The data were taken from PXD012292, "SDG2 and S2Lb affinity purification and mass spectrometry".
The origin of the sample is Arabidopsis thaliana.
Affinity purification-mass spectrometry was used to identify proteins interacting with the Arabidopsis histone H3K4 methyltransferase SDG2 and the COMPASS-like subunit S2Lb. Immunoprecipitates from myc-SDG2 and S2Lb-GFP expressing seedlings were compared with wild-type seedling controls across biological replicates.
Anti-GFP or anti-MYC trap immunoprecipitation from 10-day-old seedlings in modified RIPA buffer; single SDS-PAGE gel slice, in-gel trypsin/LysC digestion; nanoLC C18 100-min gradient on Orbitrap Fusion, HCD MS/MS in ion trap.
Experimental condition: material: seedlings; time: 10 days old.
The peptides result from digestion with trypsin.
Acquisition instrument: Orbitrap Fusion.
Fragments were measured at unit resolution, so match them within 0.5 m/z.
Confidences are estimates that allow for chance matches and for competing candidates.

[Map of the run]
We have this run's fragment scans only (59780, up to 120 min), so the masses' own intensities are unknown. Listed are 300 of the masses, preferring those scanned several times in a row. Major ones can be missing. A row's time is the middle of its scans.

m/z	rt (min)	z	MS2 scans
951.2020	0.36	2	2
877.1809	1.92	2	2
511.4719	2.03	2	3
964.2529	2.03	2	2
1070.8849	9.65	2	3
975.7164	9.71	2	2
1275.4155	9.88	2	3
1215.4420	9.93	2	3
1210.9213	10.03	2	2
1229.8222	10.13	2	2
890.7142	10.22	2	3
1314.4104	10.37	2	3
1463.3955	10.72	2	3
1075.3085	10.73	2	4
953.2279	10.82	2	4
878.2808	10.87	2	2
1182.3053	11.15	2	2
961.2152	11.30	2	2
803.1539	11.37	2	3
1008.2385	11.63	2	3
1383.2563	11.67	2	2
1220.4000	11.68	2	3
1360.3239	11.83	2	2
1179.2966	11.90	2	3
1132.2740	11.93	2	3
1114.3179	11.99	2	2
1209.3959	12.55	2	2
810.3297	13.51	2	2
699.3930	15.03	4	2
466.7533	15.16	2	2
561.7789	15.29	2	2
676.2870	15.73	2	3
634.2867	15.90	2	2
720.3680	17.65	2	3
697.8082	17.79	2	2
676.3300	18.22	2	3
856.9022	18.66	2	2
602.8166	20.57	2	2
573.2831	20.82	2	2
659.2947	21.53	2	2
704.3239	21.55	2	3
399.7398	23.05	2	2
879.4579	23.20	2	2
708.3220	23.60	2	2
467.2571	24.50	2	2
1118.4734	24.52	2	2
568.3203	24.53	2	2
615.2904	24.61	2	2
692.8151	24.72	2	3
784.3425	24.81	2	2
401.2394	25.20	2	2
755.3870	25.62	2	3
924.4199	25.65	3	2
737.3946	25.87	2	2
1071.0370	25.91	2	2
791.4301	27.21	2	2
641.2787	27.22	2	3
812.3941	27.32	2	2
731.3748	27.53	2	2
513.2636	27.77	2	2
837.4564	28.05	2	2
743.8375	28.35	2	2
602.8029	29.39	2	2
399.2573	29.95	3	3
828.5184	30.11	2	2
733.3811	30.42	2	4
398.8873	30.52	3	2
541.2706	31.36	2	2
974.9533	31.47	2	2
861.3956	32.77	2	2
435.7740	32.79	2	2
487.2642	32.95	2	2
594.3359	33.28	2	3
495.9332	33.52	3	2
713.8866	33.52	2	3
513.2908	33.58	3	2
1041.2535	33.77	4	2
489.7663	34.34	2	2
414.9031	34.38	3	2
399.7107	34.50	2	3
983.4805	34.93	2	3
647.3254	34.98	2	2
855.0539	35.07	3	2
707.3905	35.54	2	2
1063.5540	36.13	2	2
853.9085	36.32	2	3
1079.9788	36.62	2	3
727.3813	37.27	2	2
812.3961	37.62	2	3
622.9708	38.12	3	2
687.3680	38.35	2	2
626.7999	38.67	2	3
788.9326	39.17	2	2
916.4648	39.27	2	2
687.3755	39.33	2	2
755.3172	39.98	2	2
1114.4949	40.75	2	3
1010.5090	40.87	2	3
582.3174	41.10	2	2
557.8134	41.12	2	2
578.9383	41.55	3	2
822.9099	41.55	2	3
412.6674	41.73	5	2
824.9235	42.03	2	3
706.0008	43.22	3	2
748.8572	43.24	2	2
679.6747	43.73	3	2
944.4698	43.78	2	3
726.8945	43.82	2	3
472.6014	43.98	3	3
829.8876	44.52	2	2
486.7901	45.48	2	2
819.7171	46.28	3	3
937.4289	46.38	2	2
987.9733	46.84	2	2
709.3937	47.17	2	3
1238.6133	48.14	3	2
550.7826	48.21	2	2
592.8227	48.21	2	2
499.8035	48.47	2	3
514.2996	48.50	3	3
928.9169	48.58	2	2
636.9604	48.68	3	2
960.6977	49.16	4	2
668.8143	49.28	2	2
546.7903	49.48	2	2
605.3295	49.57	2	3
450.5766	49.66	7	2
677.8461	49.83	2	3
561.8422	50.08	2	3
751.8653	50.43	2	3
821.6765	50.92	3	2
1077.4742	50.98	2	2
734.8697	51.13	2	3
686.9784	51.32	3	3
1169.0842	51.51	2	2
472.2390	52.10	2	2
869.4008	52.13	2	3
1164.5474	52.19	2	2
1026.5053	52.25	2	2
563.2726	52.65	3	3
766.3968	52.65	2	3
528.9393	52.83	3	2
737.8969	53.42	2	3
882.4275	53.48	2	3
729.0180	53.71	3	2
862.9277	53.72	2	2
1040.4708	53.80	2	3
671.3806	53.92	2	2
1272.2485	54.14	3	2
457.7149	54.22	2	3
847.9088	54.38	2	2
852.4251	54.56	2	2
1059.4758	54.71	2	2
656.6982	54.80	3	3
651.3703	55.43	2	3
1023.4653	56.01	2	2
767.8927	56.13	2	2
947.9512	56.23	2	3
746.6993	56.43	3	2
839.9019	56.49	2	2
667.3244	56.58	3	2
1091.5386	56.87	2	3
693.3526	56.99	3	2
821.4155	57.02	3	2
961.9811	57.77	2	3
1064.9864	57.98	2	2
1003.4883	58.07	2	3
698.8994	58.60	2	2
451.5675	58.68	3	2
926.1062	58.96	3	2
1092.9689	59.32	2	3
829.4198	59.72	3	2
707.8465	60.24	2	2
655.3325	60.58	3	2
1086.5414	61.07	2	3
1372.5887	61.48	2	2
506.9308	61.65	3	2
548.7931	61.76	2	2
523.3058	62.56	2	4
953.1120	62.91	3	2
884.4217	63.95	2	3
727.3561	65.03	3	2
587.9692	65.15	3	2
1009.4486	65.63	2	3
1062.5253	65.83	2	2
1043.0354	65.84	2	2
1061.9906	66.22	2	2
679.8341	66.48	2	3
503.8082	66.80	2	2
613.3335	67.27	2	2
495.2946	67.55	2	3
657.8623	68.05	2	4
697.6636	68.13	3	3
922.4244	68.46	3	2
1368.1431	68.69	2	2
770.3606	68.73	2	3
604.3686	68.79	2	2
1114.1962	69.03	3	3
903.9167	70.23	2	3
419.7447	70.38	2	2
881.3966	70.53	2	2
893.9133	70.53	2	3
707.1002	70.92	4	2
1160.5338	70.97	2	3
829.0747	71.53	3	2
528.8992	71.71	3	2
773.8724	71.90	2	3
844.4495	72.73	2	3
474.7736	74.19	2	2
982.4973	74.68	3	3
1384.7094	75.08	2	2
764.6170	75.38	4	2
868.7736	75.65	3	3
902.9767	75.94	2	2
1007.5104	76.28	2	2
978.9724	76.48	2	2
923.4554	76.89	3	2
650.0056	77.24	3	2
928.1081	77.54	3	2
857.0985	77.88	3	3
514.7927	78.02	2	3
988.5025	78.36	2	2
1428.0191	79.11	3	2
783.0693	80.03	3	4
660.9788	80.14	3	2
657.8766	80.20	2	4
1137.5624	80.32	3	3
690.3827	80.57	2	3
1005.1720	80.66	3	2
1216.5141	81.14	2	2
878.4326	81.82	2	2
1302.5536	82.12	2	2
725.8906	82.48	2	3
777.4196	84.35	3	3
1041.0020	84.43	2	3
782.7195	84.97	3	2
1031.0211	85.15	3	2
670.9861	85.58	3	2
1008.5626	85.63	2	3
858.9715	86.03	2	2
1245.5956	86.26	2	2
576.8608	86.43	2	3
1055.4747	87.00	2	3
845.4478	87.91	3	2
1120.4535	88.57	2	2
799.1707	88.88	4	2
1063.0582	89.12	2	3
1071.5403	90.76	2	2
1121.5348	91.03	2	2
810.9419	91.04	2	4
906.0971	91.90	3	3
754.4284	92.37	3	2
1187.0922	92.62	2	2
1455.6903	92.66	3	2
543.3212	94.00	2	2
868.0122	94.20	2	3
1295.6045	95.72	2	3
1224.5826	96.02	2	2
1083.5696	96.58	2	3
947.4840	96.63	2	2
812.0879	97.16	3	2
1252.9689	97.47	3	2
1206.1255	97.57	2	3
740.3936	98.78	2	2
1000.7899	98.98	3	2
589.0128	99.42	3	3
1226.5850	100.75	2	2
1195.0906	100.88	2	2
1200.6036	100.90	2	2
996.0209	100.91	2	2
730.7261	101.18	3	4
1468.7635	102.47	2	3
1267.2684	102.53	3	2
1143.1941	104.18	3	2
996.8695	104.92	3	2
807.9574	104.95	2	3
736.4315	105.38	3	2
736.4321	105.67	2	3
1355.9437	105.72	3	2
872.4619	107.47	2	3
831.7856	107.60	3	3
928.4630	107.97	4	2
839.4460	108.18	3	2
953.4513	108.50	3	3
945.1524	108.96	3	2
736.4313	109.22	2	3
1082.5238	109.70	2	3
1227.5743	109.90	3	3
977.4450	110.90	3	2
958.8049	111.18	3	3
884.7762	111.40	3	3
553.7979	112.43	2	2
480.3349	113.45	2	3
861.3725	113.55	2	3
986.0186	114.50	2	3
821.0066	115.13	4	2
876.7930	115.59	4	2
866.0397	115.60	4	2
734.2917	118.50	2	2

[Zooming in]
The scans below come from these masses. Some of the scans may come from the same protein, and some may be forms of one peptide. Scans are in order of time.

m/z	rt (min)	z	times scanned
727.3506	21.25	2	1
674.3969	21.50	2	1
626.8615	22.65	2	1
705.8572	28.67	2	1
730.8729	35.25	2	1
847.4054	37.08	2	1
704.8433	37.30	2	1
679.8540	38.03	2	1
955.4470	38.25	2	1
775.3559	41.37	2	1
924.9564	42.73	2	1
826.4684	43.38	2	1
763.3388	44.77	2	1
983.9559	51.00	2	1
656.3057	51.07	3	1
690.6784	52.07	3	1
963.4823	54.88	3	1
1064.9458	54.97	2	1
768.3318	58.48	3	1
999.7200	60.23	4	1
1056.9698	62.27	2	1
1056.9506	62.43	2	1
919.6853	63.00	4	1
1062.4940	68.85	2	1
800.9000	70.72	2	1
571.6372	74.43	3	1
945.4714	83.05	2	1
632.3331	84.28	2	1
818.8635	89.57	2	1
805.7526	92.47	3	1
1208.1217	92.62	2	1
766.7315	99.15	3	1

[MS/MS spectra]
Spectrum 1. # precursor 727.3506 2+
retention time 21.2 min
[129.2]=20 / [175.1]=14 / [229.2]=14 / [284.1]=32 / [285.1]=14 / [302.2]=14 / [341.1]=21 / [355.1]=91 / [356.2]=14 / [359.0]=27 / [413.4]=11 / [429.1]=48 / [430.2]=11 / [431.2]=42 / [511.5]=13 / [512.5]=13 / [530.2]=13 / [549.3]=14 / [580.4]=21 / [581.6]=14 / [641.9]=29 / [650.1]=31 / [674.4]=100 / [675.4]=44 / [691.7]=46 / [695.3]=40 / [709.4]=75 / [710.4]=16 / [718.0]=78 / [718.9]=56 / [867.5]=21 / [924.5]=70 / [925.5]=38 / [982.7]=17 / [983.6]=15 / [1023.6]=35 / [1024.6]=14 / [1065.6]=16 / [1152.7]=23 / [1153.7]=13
Explained peaks:
129.2  y(1)-H2O
175.1  a(2)
284.1  b(3)-H2O
302.2  b(3)
431.2  b(4)
530.2  b(5)
580.4  y(4)
695.3  y(5)
718.0  precursor-H2O²⁺
867.5  y(7)
924.5  y(8)
925.5  y(8) isotope
1023.6  y(9)
1024.6  y(9) isotope
1152.7  y(10)
1153.7  y(10) isotope
Peptide: DSVEVGTADYNRK, 0.99
Protein: Beta-glucosidase 22 (BGLU22, Q9C8Y9)

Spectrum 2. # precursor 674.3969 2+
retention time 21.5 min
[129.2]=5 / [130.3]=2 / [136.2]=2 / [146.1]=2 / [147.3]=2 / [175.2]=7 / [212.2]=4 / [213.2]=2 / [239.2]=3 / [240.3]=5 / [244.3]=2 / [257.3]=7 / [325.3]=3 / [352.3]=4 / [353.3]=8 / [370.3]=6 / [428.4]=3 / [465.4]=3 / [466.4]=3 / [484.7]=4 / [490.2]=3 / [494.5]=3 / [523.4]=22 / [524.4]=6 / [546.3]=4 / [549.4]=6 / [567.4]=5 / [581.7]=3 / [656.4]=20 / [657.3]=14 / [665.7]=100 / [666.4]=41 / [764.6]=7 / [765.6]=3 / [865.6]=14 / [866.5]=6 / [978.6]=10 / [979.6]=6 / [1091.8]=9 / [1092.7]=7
Explained peaks:
175.2  y(1)
239.2  b(2)-H2O
240.3  b(2)-NH3
257.3  b(2)
352.3  b(3)-H2O
353.3  b(3)-NH3
370.3  b(3)
465.4  b(4)-H2O
466.4  b(4)-NH3
523.4  y(4)
524.4  y(4) isotope
546.3  y(9)²⁺
567.4  b(5)-NH3
665.7  precursor-H2O²⁺
764.6  y(6)
765.6  y(6) isotope
865.6  y(7)
866.5  y(7) isotope
978.6  y(8)
979.6  y(8) isotope
1091.8  y(9)
1092.7  y(9) isotope
Peptide: QQLLTLKPNHR, 0.99
Protein: N-terminal acetyltransferase A complex auxiliary subunit NAA15 (NAA15, Q8VZM1)

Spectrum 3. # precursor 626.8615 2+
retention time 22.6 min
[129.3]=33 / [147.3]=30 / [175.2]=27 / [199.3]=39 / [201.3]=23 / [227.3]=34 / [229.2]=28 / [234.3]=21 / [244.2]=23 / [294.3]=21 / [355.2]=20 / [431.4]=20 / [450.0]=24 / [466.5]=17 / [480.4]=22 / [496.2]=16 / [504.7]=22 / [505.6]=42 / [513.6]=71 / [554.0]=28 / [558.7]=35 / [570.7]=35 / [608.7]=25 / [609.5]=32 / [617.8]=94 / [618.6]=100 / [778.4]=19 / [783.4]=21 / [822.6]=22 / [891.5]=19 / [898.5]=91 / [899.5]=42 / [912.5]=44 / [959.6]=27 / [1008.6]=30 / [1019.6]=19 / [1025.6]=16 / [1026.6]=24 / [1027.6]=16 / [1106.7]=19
Explained peaks:
129.3  y(1)-H2O
147.3  y(1)
199.3  a(2)
227.3  b(2)
294.3  y(2)
355.2  b(3)
431.4  y(3)
450.0  y(7)²⁺
480.4  b(8)²⁺
554.0  b(9)²⁺
570.7  y(9)²⁺
617.8  precursor-H2O²⁺
783.4  y(6)-H2O
822.6  b(7)
898.5  y(7)
899.5  y(7) isotope
959.6  b(8)
1026.6  y(8)
1027.6  y(8) isotope
1106.7  b(9)
Peptide: ILQPVRDHFK, 0.99
Protein: Tyrosine--tRNA ligase 2, cytoplasmic (At1g28350, F4HWL4) (or a close relative)

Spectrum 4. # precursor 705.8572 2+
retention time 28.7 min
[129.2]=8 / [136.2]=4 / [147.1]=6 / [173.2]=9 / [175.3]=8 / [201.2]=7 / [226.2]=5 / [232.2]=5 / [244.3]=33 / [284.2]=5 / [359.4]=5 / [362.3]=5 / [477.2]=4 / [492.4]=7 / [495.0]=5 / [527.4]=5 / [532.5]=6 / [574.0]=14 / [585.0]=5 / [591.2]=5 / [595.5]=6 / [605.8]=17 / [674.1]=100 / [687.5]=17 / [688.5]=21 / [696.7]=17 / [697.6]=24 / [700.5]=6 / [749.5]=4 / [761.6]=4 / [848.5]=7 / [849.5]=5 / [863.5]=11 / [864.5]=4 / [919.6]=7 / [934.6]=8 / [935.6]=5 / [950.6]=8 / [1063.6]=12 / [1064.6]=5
Explained peaks:
173.2  a(2)
175.3  y(1)
201.2  b(2)
232.2  y(2)
477.2  b(4)
492.4  y(4)
532.5  y(9)²⁺
605.8  y(10)²⁺
696.7  precursor-H2O²⁺
749.5  y(6)
863.5  y(7)
864.5  y(7) isotope
919.6  b(8)
934.6  y(8)
935.6  y(8) isotope
1063.6  y(9)
1064.6  y(9) isotope
Peptide: SLM[Oxidation]EANKEFLGR, 0.99
Protein: N-terminal acetyltransferase A complex auxiliary subunit NAA15 (NAA15, Q8VZM1)

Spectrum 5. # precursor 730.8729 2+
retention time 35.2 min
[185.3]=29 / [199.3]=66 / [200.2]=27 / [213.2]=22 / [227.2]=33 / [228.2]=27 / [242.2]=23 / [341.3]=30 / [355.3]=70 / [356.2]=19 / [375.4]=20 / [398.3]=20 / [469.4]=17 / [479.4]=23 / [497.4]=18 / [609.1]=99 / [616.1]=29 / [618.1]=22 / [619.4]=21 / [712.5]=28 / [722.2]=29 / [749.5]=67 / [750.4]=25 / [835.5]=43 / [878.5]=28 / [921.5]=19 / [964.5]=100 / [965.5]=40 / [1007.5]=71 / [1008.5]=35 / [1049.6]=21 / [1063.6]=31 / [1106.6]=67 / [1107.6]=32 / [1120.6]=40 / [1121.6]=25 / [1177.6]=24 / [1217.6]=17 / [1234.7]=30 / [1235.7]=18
Explained peaks:
199.3  a(2)
227.2  b(2)
355.3  b(3)
356.2  b(3) isotope
375.4  y(7)²⁺
618.1  y(11)²⁺
712.5  b(6)
722.2  precursor-H2O²⁺
749.5  y(7)
750.4  y(7) isotope
878.5  y(8)
1007.5  y(9)
1008.5  y(9) isotope
1106.6  y(10)
1107.6  y(10) isotope
1217.6  y(11)-NH3
1234.7  y(11)
1235.7  y(11) isotope
Peptide: LIQVEEPM[Oxidation]AEASK, 0.40; else something unlisted, 0.60
Protein: N-terminal acetyltransferase A complex auxiliary subunit NAA15 (NAA15, Q8VZM1), if the peptide is right

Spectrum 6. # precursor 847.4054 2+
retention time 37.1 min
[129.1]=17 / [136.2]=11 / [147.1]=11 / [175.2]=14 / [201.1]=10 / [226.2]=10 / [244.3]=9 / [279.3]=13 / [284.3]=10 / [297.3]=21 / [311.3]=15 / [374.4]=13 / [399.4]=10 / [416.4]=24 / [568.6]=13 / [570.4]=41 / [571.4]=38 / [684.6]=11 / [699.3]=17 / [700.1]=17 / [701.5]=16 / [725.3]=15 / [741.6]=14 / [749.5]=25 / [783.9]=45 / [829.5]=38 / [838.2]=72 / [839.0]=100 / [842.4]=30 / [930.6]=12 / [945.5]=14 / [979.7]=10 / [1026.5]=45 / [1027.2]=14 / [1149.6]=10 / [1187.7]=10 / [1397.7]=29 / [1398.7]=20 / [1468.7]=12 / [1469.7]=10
Explained peaks:
136.2  immonium Y
175.2  y(1)
226.2  b(2)
279.3  b(3)-H2O
297.3  b(3)
416.4  y(4)
699.3  y(12)²⁺
749.5  y(7)
783.9  y(14)²⁺
838.2  precursor-H2O²⁺
945.5  b(8)
1149.6  b(10)
1187.7  y(10)
1397.7  y(12)
1398.7  y(12) isotope
1468.7  y(13)
1469.7  y(13) isotope
Peptide: KPAPIC[Carbamidomethyl]YDGFEPSGR, 0.99
Protein: Tyrosine--tRNA ligase 2, cytoplasmic (At1g28350, F4HWL4)

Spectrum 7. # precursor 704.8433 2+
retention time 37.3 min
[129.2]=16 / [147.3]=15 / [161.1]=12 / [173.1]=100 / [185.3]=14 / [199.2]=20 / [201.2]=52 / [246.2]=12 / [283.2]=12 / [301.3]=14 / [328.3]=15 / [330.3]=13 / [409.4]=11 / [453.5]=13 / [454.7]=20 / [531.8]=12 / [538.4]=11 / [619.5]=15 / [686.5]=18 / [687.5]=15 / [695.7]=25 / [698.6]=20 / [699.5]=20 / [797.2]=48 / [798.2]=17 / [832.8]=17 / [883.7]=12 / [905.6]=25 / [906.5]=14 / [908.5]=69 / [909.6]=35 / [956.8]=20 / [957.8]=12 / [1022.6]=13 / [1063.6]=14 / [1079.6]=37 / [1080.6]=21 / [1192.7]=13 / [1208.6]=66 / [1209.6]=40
Explained peaks:
129.2  y(1)-H2O
147.3  y(1)
173.1  a(2)
201.2  b(2)
246.2  y(2)
330.3  b(3)
409.4  y(3)
538.4  y(4)
908.5  y(7)
909.6  y(7) isotope
1022.6  y(8)
1079.6  y(9)
1080.6  y(9) isotope
1208.6  y(10)
1209.6  y(10) isotope
Peptide: TVEGNPC[Carbamidomethyl]LEYVK, 0.99
Protein: Tyrosine--tRNA ligase 2, cytoplasmic (At1g28350, F4HWL4)

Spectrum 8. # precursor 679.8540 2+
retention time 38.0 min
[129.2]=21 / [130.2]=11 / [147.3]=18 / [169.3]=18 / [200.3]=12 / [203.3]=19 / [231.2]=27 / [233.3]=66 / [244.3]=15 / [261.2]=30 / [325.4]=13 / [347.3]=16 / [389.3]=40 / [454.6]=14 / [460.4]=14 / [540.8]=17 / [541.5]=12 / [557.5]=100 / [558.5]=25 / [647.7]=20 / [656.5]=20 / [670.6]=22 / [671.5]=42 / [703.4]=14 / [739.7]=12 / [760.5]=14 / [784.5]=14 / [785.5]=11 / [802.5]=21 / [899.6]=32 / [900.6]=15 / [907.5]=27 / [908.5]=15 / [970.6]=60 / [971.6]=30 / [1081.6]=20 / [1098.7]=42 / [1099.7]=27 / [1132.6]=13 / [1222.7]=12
Explained peaks:
129.2  y(1)-H2O
147.3  y(1)
233.3  a(2)
261.2  b(2)
347.3  y(3)
389.3  b(3)
460.4  b(4) or y(4)
557.5  y(5)
558.5  y(5) isotope
656.5  y(6)
703.4  b(6)
784.5  y(7) or b(7)-H2O
802.5  b(7)
899.6  y(8)
900.6  y(8) isotope
970.6  y(9)
971.6  y(9) isotope
1081.6  y(10)-NH3
1098.7  y(10)
1099.7  y(10) isotope
Peptide: M[Oxidation]LQADQVPLAEK, 0.99
Protein: N-terminal acetyltransferase A complex auxiliary subunit NAA15 (NAA15, Q8VZM1)

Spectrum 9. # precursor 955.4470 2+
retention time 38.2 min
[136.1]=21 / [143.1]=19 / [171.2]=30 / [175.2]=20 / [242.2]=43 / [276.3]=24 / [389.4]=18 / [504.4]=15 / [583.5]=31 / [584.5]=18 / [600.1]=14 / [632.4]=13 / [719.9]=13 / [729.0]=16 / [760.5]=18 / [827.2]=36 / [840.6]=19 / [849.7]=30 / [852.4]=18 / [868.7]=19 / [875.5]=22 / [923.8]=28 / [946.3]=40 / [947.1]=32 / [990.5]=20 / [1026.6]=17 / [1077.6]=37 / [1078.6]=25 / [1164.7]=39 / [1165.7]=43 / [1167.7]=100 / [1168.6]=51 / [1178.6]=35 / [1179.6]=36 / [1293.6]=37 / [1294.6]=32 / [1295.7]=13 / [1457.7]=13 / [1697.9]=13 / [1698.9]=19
Explained peaks: no assignments
Peptide: none found

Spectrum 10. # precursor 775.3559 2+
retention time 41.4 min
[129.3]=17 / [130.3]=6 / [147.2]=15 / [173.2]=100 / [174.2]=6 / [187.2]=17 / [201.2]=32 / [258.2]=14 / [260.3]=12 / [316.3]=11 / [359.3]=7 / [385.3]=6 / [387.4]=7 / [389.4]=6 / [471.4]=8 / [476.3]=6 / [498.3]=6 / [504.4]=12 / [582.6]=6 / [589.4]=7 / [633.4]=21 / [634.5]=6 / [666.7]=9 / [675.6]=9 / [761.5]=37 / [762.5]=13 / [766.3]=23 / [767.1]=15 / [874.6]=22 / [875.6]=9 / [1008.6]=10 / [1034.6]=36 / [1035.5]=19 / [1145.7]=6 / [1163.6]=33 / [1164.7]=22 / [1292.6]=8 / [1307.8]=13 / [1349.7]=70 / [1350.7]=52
Explained peaks:
129.3  y(1)-H2O
147.2  y(1)
173.2  a(2)
201.2  b(2)
258.2  b(3)
260.3  y(2)
359.3  a(4)
387.4  b(4)
389.4  y(3)
498.3  b(5)-H2O
504.4  y(4)
582.6  y(9)²⁺
633.4  y(5)
634.5  y(5) isotope
675.6  y(11)²⁺
761.5  y(6)
762.5  y(6) isotope
766.3  precursor-H2O²⁺
874.6  y(7)
875.6  y(7) isotope
1034.6  y(8)
1035.5  y(8) isotope
1145.7  y(9)-H2O
1163.6  y(9)
1164.7  y(9) isotope
1292.6  y(10)
1349.7  y(11)
1350.7  y(11) isotope
Peptide: SIGEEC[Carbamidomethyl]IQEDELK, 0.99
Protein: Tyrosine--tRNA ligase 2, cytoplasmic (At1g28350, F4HWL4)

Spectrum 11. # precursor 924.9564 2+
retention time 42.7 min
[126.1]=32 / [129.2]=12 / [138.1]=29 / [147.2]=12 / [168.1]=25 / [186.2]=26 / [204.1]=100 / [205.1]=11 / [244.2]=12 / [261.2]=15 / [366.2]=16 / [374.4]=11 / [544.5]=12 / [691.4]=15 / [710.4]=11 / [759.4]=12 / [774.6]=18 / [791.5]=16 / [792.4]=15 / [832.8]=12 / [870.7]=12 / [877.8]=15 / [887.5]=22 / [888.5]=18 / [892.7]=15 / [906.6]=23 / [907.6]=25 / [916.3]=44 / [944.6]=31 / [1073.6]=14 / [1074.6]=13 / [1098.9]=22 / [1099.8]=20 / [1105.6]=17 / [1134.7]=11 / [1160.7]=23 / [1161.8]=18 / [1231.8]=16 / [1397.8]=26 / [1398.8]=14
Explained peaks:
126.1  b(2)-NH3
129.2  y(1)-H2O
147.2  y(1)
244.2  b(3)
261.2  y(2)
374.4  y(3)
544.5  y(5)
691.4  y(6)
887.5  y(8)
916.3  precursor-H2O²⁺
944.6  y(9)
1073.6  y(10)
1160.7  y(11)
1161.8  y(11) isotope
1231.8  y(12)
Peptide: AATASSEASEGPVM[Oxidation]GLINK, 0.99
Protein: hypothetical protein (At1g27090, A0A178W3A8)

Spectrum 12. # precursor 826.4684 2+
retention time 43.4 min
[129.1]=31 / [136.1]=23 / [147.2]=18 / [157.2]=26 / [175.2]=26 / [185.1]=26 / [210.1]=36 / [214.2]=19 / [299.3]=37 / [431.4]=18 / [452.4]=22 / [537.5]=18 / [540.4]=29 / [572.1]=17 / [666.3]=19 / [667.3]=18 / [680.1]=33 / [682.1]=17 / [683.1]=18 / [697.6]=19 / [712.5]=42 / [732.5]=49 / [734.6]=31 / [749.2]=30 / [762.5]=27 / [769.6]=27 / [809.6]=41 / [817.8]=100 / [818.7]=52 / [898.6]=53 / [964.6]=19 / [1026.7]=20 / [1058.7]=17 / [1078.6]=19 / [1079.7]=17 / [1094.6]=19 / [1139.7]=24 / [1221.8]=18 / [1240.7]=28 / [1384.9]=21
Explained peaks:
129.1  y(1)-H2O
147.2  y(1)
157.2  a(2)
185.1  b(2)
299.3  b(3)
431.4  y(3)
680.1  b(12)²⁺
734.6  y(12)²⁺
817.8  precursor-H2O²⁺
898.6  y(7)
1026.7  y(8)
1139.7  y(9)
1221.8  b(11)
1240.7  y(10)
Peptide: ALNITLQPVRDHFK, 0.99
Protein: Tyrosine--tRNA ligase 2, cytoplasmic (At1g28350, F4HWL4)

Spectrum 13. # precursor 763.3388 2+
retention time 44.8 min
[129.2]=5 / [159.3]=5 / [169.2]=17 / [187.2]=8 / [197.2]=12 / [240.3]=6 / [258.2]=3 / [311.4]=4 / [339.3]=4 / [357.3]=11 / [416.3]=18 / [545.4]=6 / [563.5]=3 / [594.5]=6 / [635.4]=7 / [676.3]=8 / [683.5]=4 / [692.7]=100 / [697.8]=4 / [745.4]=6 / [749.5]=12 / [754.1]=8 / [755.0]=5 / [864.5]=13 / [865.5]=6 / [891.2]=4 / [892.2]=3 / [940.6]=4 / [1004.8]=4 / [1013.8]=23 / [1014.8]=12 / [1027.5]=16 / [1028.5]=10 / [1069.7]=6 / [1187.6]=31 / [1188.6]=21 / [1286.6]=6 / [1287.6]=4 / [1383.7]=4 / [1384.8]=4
Explained peaks:
240.3  b(3)
311.4  a(4)
339.3  b(4)
416.3  y(4)
545.4  y(5)
594.5  y(10)²⁺
683.5  y(12)-H2O²⁺
692.7  y(12)²⁺
749.5  y(7)
864.5  y(8)
865.5  y(8) isotope
1027.5  y(9)
1028.5  y(9) isotope
1187.6  y(10)
1188.6  y(10) isotope
1286.6  y(11)
1287.6  y(11) isotope
1383.7  y(12)
1384.8  y(12) isotope
Peptide: AAPVC[Carbamidomethyl]YDGFEPSGR, 0.99
Protein: Tyrosine--tRNA ligase 2, cytoplasmic (At1g28350, F4HWL4)

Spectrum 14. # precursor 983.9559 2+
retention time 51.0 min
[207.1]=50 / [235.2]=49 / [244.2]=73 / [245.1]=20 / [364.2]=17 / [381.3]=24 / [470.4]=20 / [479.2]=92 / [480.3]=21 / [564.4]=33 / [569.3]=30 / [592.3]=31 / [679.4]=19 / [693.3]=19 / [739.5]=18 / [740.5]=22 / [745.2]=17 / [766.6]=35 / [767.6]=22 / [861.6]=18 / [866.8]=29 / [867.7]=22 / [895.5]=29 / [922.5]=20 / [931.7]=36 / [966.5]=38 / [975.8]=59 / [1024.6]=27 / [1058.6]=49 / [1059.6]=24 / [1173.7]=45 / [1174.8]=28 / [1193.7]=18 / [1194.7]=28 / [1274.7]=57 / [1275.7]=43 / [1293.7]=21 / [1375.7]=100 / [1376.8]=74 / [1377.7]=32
Explained peaks:
207.1  a(2)
235.2  b(2)
244.2  y(2)
364.2  b(3)
381.3  y(3)
479.2  b(4)
480.3  b(4) isotope
564.4  a(5)
592.3  b(5)
679.4  y(6) or y(12)-H2O²⁺
693.3  b(6)
745.2  y(13)²⁺
766.6  y(7)
767.6  y(7) isotope
895.5  y(8)
1058.6  y(9)
1059.6  y(9) isotope
1173.7  y(10)
1174.8  y(10) isotope
1274.7  y(11)
1275.7  y(11) isotope
1375.7  y(12)
1376.8  y(12) isotope
Peptide: SFEDITTDYESGQLHPK, 0.99
Protein: Tyrosine--tRNA ligase 2, cytoplasmic (At1g28350, F4HWL4)

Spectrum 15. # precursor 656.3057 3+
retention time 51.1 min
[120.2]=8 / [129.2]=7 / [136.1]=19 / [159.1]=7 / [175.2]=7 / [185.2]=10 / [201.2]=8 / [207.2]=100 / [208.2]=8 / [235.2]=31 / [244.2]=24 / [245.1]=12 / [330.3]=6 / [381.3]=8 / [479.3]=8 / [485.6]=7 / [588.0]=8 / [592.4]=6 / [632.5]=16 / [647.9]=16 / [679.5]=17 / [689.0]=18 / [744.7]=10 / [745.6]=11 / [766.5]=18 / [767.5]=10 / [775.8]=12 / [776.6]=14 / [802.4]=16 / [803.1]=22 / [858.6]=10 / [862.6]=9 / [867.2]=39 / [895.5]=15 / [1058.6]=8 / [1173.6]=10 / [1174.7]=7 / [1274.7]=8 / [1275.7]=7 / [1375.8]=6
Same neutral mass as scan 14, at another charge and at about the same time. The peaks in common include scan 14's y(2), y(3), y(7), y(8), y(9), y(10), y(11) and y(12).
Explained peaks:
120.2  immonium F
129.2  y(1)-H2O
136.1  immonium Y
207.2  a(2)
235.2  b(2)
244.2  y(2)
381.3  y(3)
479.3  b(4)
679.5  y(6)
744.7  y(13)²⁺
766.5  y(7)
767.5  y(7) isotope
802.4  y(14)²⁺
862.6  b(15)²⁺
867.2  y(15)²⁺
895.5  y(8)
1058.6  y(9)
1173.6  y(10)
1174.7  y(10) isotope
1274.7  y(11)
1275.7  y(11) isotope
1375.8  y(12)
Peptide: SFEDITTDYESGQLHPK, 0.99
Protein: Tyrosine--tRNA ligase 2, cytoplasmic (At1g28350, F4HWL4)

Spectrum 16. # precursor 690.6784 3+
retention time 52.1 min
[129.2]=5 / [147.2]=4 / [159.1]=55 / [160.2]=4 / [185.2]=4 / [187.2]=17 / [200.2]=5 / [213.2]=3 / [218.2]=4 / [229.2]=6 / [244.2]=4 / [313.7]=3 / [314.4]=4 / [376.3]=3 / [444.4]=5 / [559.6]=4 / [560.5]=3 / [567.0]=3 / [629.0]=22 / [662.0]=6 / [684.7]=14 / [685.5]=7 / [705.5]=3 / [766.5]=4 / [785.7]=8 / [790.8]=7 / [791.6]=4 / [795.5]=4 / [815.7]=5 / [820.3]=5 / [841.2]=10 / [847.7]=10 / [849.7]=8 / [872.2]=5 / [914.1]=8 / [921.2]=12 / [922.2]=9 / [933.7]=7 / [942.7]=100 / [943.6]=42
Explained peaks:
129.2  y(1)-H2O
147.2  y(1)
159.1  a(2)
187.2  b(2)
200.2  y(2)-H2O
218.2  y(2)
244.2  b(3)
444.4  y(4)
629.0  y(16)³⁺
684.7  precursor-H2O³⁺
705.5  y(12)²⁺
785.7  y(13)²⁺
849.7  y(14)²⁺
914.1  y(15)²⁺
942.7  y(16)²⁺
Peptide: SVGEQC[Carbamidomethyl]IHDDELKDLLAK, 0.99
Protein: Tyrosine--tRNA ligase 2, cytoplasmic (At1g28350, F4HWL4)

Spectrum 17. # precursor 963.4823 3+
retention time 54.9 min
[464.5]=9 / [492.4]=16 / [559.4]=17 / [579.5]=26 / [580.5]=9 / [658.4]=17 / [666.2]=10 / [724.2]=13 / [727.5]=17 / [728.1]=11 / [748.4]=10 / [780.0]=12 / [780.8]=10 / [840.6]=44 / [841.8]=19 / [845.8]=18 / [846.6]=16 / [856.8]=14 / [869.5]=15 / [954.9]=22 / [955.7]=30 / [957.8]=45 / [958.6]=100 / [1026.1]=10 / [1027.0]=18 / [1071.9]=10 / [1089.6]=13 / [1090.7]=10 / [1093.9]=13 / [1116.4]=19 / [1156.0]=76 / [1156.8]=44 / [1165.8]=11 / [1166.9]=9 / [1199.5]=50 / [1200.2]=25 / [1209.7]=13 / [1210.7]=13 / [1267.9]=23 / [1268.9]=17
Explained peaks:
492.4  b(5)
559.4  y(5)
579.5  b(6)
580.5  b(6) isotope
658.4  y(6)
780.0  b(14)²⁺
840.6  y(15)²⁺
845.8  y(22)³⁺
869.5  y(8)-H2O or y(23)³⁺
957.8  precursor-H2O³⁺
1071.9  y(18)²⁺
1089.6  y(10)
1090.7  y(10) isotope
1116.4  b(20)²⁺
1156.0  y(20)²⁺
1165.8  b(21)²⁺
1199.5  y(21)²⁺
1209.7  b(11)
1267.9  y(22)²⁺
Peptide: IGIAHSPAWFEPHDLKDSNDVPTVSR, 0.90
Protein: Beta-glucosidase 22 (BGLU22, Q9C8Y9)

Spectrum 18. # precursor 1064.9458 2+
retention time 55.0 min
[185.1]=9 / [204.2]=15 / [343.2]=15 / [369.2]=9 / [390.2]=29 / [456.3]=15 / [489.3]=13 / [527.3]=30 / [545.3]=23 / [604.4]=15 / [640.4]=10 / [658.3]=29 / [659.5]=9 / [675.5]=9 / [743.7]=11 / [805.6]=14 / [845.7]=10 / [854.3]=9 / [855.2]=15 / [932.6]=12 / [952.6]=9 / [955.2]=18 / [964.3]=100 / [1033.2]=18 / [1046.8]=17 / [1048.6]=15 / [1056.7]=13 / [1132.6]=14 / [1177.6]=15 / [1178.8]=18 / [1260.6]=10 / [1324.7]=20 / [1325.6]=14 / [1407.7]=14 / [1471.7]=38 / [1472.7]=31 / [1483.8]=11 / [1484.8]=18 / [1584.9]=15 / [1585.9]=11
Explained peaks:
185.1  b(2)-H2O
369.2  b(4)-H2O
390.2  y(3)
456.3  b(5)-H2O
489.3  y(4)
527.3  b(6)-H2O
545.3  b(6)
604.4  y(5)
640.4  b(7)-H2O
658.3  b(7)
659.5  b(7) isotope
675.5  y(6)
805.6  b(8)
952.6  b(9)
955.2  y(17)-H2O²⁺
964.3  y(17)²⁺
1048.6  y(9)
1177.6  y(10)
1324.7  y(11)
1471.7  y(12)
1472.7  y(12) isotope
1584.9  y(13)
1585.9  y(13) isotope
Peptide: SDPSSAIFM[Oxidation]EDEEADVNEK, 0.99
Protein: Tyrosine--tRNA ligase 2, cytoplasmic (At1g28350, F4HWL4)

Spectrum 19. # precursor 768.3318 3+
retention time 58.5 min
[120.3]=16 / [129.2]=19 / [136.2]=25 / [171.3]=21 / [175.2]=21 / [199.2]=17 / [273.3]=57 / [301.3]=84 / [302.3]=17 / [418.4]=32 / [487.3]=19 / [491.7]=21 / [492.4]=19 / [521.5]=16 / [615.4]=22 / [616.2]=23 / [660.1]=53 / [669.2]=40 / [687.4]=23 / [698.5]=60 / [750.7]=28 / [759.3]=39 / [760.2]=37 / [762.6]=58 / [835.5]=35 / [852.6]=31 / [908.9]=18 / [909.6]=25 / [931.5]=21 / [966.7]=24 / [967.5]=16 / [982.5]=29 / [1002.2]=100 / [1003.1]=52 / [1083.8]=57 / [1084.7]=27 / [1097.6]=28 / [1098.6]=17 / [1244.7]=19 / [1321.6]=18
Explained peaks:
120.3  immonium F
136.2  immonium Y
175.2  y(1)
273.3  a(2)
301.3  b(2)
418.4  y(6)²⁺
487.3  b(4)
521.5  b(9)-H2O²⁺
687.4  b(6)
698.5  y(5)
762.6  precursor-H2O³⁺
835.5  y(6)
852.6  y(13)²⁺
908.9  y(14)²⁺
931.5  b(8)
966.7  y(15)²⁺
982.5  y(7)
1002.2  y(16)²⁺
1083.8  y(17)²⁺
1097.6  y(8)
1098.6  y(8) isotope
1244.7  y(9)
1321.6  b(11)
Peptide: HYADISEDQFDFHSYC[Carbamidomethyl]LR, 0.99
Protein: N-terminal acetyltransferase A complex auxiliary subunit NAA15 (NAA15, Q8VZM1)

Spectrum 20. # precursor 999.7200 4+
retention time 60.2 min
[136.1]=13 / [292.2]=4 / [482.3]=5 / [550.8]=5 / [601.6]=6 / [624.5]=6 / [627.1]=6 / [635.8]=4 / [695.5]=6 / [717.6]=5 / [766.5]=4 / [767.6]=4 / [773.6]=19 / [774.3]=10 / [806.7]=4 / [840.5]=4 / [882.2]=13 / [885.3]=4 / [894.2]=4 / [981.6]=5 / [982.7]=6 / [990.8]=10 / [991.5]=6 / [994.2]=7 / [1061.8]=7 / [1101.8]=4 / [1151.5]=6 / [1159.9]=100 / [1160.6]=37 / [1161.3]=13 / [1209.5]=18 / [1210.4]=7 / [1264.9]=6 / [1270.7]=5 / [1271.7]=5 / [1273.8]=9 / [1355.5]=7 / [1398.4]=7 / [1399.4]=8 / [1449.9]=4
Explained peaks:
136.1  immonium Y
482.3  b(5)
624.5  b(7)
695.5  b(8)
766.5  b(9)
773.6  y(21)³⁺
806.7  y(22)³⁺
1061.8  y(19)²⁺
1159.9  y(21)²⁺
1209.5  y(22)²⁺
1398.4  y(25)²⁺
Peptide: APVDVAAAAGNYTSYQVPVDVEASGHYQQKEEDASNSK, 0.60; else something unlisted, 0.40
Protein: hypothetical protein (At1g27090, A0A178W3A8), if the peptide is right

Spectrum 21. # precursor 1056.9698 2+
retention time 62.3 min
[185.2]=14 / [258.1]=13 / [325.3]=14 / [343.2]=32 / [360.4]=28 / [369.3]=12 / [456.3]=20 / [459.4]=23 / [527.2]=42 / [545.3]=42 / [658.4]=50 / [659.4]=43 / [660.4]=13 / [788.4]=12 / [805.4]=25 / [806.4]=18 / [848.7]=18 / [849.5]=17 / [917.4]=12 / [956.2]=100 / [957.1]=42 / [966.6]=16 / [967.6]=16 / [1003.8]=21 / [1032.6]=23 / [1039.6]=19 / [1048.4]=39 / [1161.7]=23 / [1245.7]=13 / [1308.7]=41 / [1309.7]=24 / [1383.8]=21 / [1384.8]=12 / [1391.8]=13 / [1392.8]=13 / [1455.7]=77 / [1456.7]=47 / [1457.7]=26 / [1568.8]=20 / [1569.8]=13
Explained peaks:
185.2  b(2)-H2O
360.4  y(3)
369.3  b(4)-H2O
456.3  b(5)-H2O
459.4  y(4)
527.2  b(6)-H2O
545.3  b(6)
658.4  b(7)
788.4  y(7)
805.4  b(8)
917.4  y(8)
956.2  y(17)²⁺
1032.6  y(9)
1048.4  precursor-H2O²⁺
1161.7  y(10)
1308.7  y(11)
1309.7  y(11) isotope
1455.7  y(12)
1456.7  y(12) isotope
1568.8  y(13)
1569.8  y(13) isotope
Peptide: SDPSSAIFM[Oxidation]EDEEAEVNVK, 0.99
Protein: Tyrosine--tRNA ligase 2, cytoplasmic (At1g28350, F4HWL4)

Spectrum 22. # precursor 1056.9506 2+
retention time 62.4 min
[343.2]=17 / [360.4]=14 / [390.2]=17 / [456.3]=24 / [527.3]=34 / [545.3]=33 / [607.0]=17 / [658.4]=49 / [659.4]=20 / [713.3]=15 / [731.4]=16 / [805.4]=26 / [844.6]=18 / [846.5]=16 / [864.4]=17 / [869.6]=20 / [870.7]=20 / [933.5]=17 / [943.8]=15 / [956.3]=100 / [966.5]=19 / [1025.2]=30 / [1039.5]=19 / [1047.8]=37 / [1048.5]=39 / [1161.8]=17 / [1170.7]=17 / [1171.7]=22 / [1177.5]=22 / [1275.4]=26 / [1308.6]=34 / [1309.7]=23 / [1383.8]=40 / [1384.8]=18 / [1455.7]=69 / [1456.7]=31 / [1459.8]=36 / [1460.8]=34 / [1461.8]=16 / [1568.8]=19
Compared with scan 18, the neutral mass is about 15.99 Da lighter. The peaks in common include scan 18's b(6), b(7), b(8), y(3), y(9) and y(10). Moved by the same mass, divided by the ion's charge: that scan's y(11) to 1308.6, y(12) to 1455.7, y(13) to 1568.8, y(17)²⁺ to 956.3.
Explained peaks:
390.2  y(3)
456.3  b(5)-H2O
527.3  b(6)-H2O
545.3  b(6)
658.4  b(7)
659.4  b(7) isotope
805.4  b(8)
933.5  y(8)
956.3  y(17)²⁺
1047.8  precursor-H2O²⁺
1048.5  y(9)
1177.5  y(10)
1308.6  y(11)
1309.7  y(11) isotope
1455.7  y(12)
1456.7  y(12) isotope
1568.8  y(13)
Peptide: SDPSSAIFMEDEEADVNEK, 0.99
Protein: Tyrosine--tRNA ligase 2, cytoplasmic (At1g28350, F4HWL4)

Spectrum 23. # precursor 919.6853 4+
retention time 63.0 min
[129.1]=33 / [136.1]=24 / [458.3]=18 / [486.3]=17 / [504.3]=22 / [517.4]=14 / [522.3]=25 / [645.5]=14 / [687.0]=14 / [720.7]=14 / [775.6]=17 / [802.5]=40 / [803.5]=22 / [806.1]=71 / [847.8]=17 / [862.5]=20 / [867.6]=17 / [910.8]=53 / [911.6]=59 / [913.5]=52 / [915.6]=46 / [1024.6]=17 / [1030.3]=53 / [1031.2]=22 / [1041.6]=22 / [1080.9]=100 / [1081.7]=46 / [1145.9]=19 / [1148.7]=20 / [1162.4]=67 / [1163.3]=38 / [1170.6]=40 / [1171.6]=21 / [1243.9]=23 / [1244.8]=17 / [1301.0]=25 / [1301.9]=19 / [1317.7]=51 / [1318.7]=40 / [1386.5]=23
Explained peaks:
129.1  y(1)-H2O
136.1  immonium Y
517.4  y(4)
687.0  y(18)³⁺
720.7  y(19)³⁺
802.5  y(7)
803.5  y(7) isotope
862.5  y(15)²⁺
867.6  y(22)³⁺
1030.3  y(18)²⁺
1080.9  y(19)²⁺
1145.9  b(20)²⁺ or y(30)³⁺
1162.4  y(20)²⁺
1243.9  y(21)²⁺
1301.0  y(22)²⁺
Peptide: LKDSTDFVGLNYYTSTFSNHNEKPDPSTPSWK, 0.90
Protein: Beta-glucosidase 22 (BGLU22, Q9C8Y9)

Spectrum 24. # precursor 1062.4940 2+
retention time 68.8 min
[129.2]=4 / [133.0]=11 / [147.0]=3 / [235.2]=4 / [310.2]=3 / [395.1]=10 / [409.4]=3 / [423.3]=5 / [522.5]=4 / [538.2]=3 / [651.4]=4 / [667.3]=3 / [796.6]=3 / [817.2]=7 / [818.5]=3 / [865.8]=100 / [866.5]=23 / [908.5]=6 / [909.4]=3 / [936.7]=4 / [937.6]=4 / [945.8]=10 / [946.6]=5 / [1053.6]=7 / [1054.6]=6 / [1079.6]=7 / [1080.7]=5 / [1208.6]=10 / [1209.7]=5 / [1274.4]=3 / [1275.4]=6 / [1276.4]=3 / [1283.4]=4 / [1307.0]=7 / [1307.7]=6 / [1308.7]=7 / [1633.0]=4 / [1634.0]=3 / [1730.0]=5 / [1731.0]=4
Explained peaks:
129.2  y(1)-H2O
147.0  y(1)
235.2  b(2)
395.1  b(3)
409.4  y(3)
538.2  y(4)
651.4  y(5)
865.8  y(15)²⁺
908.5  y(7)
909.4  y(7) isotope
936.7  y(16)-H2O²⁺
945.8  y(16)²⁺
1053.6  precursor-H2O²⁺
1079.6  y(9)
1080.7  y(9) isotope
1208.6  y(10)
1209.7  y(10) isotope
1307.7  y(11)
1633.0  y(14)
1634.0  y(14) isotope
1730.0  y(15)
1731.0  y(15) isotope
Peptide: AYC[Carbamidomethyl]PPDIVEGNPC[Carbamidomethyl]LEYVK, 0.99
Protein: Tyrosine--tRNA ligase 2, cytoplasmic (At1g28350, F4HWL4)

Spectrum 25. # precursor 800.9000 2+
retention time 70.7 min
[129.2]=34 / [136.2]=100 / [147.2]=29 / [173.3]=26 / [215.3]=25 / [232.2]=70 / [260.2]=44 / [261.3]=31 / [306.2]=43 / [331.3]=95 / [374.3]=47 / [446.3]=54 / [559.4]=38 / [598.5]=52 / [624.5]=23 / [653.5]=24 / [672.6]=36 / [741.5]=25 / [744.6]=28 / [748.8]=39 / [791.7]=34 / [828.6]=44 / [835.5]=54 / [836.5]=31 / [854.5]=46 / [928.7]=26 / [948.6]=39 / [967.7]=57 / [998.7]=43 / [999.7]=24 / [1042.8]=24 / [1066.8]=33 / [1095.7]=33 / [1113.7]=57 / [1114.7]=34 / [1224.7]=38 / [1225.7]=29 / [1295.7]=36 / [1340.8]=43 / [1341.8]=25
Explained peaks:
129.2  y(1)-H2O
136.2  immonium Y
147.2  y(1)
306.2  b(3)
331.3  y(3)
446.3  y(4)
559.4  y(5)
653.5  b(6)
672.6  y(6)
791.7  precursor-H2O²⁺
835.5  y(7)
836.5  y(7) isotope
948.6  y(8)
1042.8  b(9)
1095.7  y(9)
1224.7  y(10)
1225.7  y(10) isotope
1295.7  y(11)
Peptide: AAYAEM[Oxidation]LYILDPSK, 0.99
Protein: N-terminal acetyltransferase A complex auxiliary subunit NAA15 (NAA15, Q8VZM1)

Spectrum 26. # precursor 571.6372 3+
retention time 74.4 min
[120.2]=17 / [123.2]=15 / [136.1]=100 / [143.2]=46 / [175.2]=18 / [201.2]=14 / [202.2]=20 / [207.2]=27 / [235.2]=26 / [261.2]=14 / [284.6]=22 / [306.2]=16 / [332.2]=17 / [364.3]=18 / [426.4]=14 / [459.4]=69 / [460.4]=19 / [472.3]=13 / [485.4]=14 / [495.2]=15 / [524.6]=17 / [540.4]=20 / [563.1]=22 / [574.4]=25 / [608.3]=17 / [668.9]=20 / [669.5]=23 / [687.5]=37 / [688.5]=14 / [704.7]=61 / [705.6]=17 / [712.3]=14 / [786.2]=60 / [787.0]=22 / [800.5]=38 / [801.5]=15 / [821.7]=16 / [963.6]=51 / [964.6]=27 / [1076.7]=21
Explained peaks:
136.1  immonium Y
143.2  b(2)
306.2  b(3)
459.4  y(4)
460.4  y(4) isotope
524.6  y(13)³⁺
574.4  y(5)
668.9  y(11)²⁺
687.5  y(6)
688.5  y(6) isotope
704.7  y(12)²⁺
786.2  y(13)²⁺
800.5  y(7)
801.5  y(7) isotope
821.7  y(14)²⁺
963.6  y(8)
964.6  y(8) isotope
1076.7  y(9)
Peptide: AAYAEMLYILDPSKK, 0.99
Protein: N-terminal acetyltransferase A complex auxiliary subunit NAA15 (NAA15, Q8VZM1)

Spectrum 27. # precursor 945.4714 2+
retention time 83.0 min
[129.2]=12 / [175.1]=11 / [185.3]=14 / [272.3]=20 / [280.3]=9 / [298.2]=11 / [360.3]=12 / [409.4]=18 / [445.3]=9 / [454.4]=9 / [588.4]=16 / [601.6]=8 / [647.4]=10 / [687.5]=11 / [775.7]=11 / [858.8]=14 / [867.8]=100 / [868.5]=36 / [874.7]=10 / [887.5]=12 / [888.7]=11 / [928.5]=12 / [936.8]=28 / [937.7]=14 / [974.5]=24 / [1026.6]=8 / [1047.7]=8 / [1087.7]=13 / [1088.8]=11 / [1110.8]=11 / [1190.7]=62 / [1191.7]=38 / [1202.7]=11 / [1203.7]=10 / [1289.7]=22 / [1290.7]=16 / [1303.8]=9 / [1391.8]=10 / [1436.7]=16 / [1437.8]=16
Explained peaks:
129.2  a(2)
175.1  y(1)
272.3  y(2)
409.4  y(3)
454.4  b(5)
687.5  y(5)
775.7  y(13)²⁺
858.8  b(16)²⁺ or y(15)-H2O²⁺
867.8  y(15)²⁺
887.5  y(7)
936.8  precursor-H2O²⁺
974.5  y(8)
1087.7  y(9)
1202.7  y(10)
1203.7  b(12)
1289.7  y(11)
1290.7  y(11) isotope
1436.7  y(12)
1437.8  y(12) isotope
Peptide: GVPSLFSDLSSLYDHPR, 0.99
Protein: N-terminal acetyltransferase A complex auxiliary subunit NAA15 (NAA15, Q8VZM1)

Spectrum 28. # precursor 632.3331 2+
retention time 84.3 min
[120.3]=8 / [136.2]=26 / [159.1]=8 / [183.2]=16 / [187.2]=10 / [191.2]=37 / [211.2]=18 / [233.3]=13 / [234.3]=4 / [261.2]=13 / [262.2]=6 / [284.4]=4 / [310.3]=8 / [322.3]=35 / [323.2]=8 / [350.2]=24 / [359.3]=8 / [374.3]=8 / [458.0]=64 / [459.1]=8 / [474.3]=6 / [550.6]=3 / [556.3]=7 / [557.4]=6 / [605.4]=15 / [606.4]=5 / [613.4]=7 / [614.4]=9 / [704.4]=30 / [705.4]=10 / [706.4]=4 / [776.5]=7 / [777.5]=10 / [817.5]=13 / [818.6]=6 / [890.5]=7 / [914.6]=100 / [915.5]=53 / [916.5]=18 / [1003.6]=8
Explained peaks:
159.1  immonium W
322.3  a(2)
350.2  b(2)
359.3  y(3)
458.0  y(8)²⁺
474.3  y(4)
605.4  y(5)
606.4  y(5) isotope
704.4  y(6)
705.4  y(6) isotope
817.5  y(7)
818.6  y(7) isotope
914.6  y(8)
915.5  y(8) isotope
Peptide: YWPLVMDIAR, 0.99
Protein: Tyrosine--tRNA ligase 2, cytoplasmic (At1g28350, F4HWL4) (or a close relative)

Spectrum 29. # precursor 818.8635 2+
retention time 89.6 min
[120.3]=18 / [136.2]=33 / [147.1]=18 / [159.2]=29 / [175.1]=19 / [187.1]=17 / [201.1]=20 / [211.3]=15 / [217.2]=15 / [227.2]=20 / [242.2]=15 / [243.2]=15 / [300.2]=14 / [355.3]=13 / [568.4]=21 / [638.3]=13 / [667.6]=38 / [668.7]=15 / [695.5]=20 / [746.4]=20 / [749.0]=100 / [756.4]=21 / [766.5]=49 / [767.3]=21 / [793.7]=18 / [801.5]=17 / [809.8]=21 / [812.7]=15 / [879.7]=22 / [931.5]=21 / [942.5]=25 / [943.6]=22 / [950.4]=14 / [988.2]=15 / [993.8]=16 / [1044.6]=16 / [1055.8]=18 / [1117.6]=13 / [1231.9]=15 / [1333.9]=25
Explained peaks:
136.2  immonium Y
147.1  y(1)
159.2  immonium W
217.2  b(2)
667.6  y(10)²⁺
695.5  b(6)
756.4  y(6)
942.5  y(7)
1044.6  b(8)
1055.8  y(8)
1333.9  y(10)
Peptide: DTSDYLWYMTDVK, 0.99
Protein: Beta-galactosidase 1 (BGAL1, Q9SCW1)

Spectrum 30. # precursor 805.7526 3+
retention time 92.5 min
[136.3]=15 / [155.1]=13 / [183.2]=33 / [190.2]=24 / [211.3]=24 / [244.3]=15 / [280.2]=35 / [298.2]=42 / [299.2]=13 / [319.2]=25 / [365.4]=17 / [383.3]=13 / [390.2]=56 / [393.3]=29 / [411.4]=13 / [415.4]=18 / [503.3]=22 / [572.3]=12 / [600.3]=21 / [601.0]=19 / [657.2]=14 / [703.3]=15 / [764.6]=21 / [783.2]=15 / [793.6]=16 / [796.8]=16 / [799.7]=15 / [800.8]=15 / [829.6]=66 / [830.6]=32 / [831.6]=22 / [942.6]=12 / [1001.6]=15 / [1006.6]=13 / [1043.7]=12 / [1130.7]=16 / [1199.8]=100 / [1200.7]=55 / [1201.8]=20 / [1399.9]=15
Explained peaks:
190.2  b(1)
319.2  b(2)
390.2  b(3)
415.4  y(8)²⁺
503.3  b(4)
572.3  b(5)-H2O
703.3  b(6)
764.6  y(15)²⁺
829.6  y(8)
830.6  y(8) isotope
942.6  y(9)
1043.7  y(10)
1130.7  y(11)
Peptide: [Acetyl]-M[Oxidation]EALSINAPTQASTLPSGLQISK, 0.99
Protein: Tyrosine--tRNA ligase 2, cytoplasmic (At1g28350, F4HWL4)

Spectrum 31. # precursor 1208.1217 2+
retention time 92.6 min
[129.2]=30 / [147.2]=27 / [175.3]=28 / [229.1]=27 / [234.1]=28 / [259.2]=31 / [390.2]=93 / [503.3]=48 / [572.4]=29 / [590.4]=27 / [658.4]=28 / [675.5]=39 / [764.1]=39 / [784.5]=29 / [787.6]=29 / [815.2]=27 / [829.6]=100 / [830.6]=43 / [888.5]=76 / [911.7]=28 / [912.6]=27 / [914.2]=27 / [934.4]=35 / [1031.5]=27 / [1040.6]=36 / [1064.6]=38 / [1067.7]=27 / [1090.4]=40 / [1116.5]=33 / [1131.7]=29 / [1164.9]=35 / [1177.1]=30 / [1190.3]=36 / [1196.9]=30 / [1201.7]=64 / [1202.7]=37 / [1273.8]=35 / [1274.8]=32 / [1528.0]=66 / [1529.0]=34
Same neutral mass as scan 30, in a different charge state and at about the same time. Shared peaks include scan 30's b(3), b(4) and y(8).
Explained peaks:
129.2  y(1)-H2O
147.2  y(1)
234.1  y(2)
390.2  b(3)
503.3  b(4)
572.4  b(5)-H2O
590.4  b(5)
829.6  y(8)
830.6  y(8) isotope
888.5  b(8)
1201.7  y(12)
1202.7  y(12) isotope
1528.0  y(15)
1529.0  y(15) isotope
Peptide: [Acetyl]-M[Oxidation]EALSINAPTQASTLPSGLQISK, 0.90
Protein: Tyrosine--tRNA ligase 2, cytoplasmic (At1g28350, F4HWL4)

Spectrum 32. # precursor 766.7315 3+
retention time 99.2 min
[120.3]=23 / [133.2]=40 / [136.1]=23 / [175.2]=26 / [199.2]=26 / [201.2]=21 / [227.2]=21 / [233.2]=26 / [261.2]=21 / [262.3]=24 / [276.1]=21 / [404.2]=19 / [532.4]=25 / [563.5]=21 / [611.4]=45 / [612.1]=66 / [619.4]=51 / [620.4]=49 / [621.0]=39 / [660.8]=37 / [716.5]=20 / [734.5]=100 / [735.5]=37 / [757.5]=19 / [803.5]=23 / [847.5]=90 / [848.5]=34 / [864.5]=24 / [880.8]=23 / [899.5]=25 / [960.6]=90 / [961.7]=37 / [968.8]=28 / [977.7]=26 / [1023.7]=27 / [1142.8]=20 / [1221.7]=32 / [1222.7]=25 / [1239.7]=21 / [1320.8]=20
Explained peaks:
175.2  y(1)
262.3  y(2)
276.1  b(2)
404.2  y(4)
532.4  y(5)
611.4  b(11)-H2O²⁺
619.4  y(6)
734.5  y(7)
735.5  y(7) isotope
847.5  y(8)
848.5  y(8) isotope
960.6  y(9)
961.7  y(9) isotope
1023.7  b(9)
1142.8  y(11)-H2O
1221.7  b(11)-H2O
1222.7  b(11)-H2O isotope
1239.7  b(11)
1320.8  b(12)-H2O
Peptide: DC[Carbamidomethyl]IAVHTLLDTVLLDSQAASR, 0.99
Protein: N-terminal acetyltransferase A complex auxiliary subunit NAA15 (NAA15, Q8VZM1)

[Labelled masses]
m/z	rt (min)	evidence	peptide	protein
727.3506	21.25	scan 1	DSVEVGTADYNRK	BGLU22
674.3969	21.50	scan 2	QQLLTLKPNHR	NAA15
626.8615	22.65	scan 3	ILQPVRDHFK	At1g28350 (or a close relative)
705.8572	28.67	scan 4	SLM[Oxidation]EANKEFLGR	NAA15
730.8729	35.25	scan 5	LIQVEEPM[Oxidation]AEASK (only a guess)	NAA15, if the peptide is right
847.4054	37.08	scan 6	KPAPIC[Carbamidomethyl]YDGFEPSGR	At1g28350
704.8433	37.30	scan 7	TVEGNPC[Carbamidomethyl]LEYVK	At1g28350
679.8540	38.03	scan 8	M[Oxidation]LQADQVPLAEK	NAA15
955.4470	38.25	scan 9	not assigned	-
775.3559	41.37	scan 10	SIGEEC[Carbamidomethyl]IQEDELK	At1g28350
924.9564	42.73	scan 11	AATASSEASEGPVM[Oxidation]GLINK	hypothetical protein (A0A178W3A8)
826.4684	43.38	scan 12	ALNITLQPVRDHFK	At1g28350
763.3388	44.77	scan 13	AAPVC[Carbamidomethyl]YDGFEPSGR	At1g28350
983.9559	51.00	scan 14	SFEDITTDYESGQLHPK	At1g28350
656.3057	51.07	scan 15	SFEDITTDYESGQLHPK	At1g28350
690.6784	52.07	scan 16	SVGEQC[Carbamidomethyl]IHDDELKDLLAK	At1g28350
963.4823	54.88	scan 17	IGIAHSPAWFEPHDLKDSNDVPTVSR	BGLU22
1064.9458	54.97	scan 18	SDPSSAIFM[Oxidation]EDEEADVNEK	At1g28350
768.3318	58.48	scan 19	HYADISEDQFDFHSYC[Carbamidomethyl]LR	NAA15
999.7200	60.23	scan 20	APVDVAAAAGNYTSYQVPVDVEASGHYQQKEEDASNSK (uncertain)	hypothetical protein (A0A178W3A8), if the peptide is right
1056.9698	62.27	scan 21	SDPSSAIFM[Oxidation]EDEEAEVNVK	At1g28350
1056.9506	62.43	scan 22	SDPSSAIFMEDEEADVNEK	At1g28350
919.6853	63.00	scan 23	LKDSTDFVGLNYYTSTFSNHNEKPDPSTPSWK	BGLU22
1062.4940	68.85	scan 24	AYC[Carbamidomethyl]PPDIVEGNPC[Carbamidomethyl]LEYVK	At1g28350
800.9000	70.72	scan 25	AAYAEM[Oxidation]LYILDPSK	NAA15
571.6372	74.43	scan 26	AAYAEMLYILDPSKK	NAA15
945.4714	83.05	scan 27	GVPSLFSDLSSLYDHPR	NAA15
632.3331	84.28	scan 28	YWPLVMDIAR	At1g28350 (or a close relative)
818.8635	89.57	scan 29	DTSDYLWYMTDVK	BGAL1
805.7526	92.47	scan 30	[Acetyl]-M[Oxidation]EALSINAPTQASTLPSGLQISK	At1g28350
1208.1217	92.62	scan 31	[Acetyl]-M[Oxidation]EALSINAPTQASTLPSGLQISK	At1g28350
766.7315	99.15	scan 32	DC[Carbamidomethyl]IAVHTLLDTVLLDSQAASR	NAA15

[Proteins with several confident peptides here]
- Scans 1, 17 and 23: 3 peptides of Beta-glucosidase 22 (BGLU22, Q9C8Y9). These scans cover residues 268-293, 334-365 and 429-441 of its 524 residues.
- Scans 2, 4, 8, 19, 25, 26, 27 and 32: 8 peptides of N-terminal acetyltransferase A complex auxiliary subunit NAA15 (NAA15, Q8VZM1). These scans cover residues 135-145, 329-345, 458-469, 519-536, 747-758, 767-781 and 812-832 of its 897 residues. Scan 5 may belong here too.
- Scans 3, 6, 7, 10, 12, 13, 14, 15, 16, 18, 21, 22, 24, 28, 30 and 31: 13 peptides of Tyrosine--tRNA ligase 2, cytoplasmic (At1g28350, F4HWL4). These scans cover residues 1-23, 34-51, 53-66, 249-267, 271-288, 314-330, 343-352, 412-424, 430-444, 526-535, 627-645, 655-666 and 716-729 of its 748 residues. 2 of the peptides could also come from a close relative.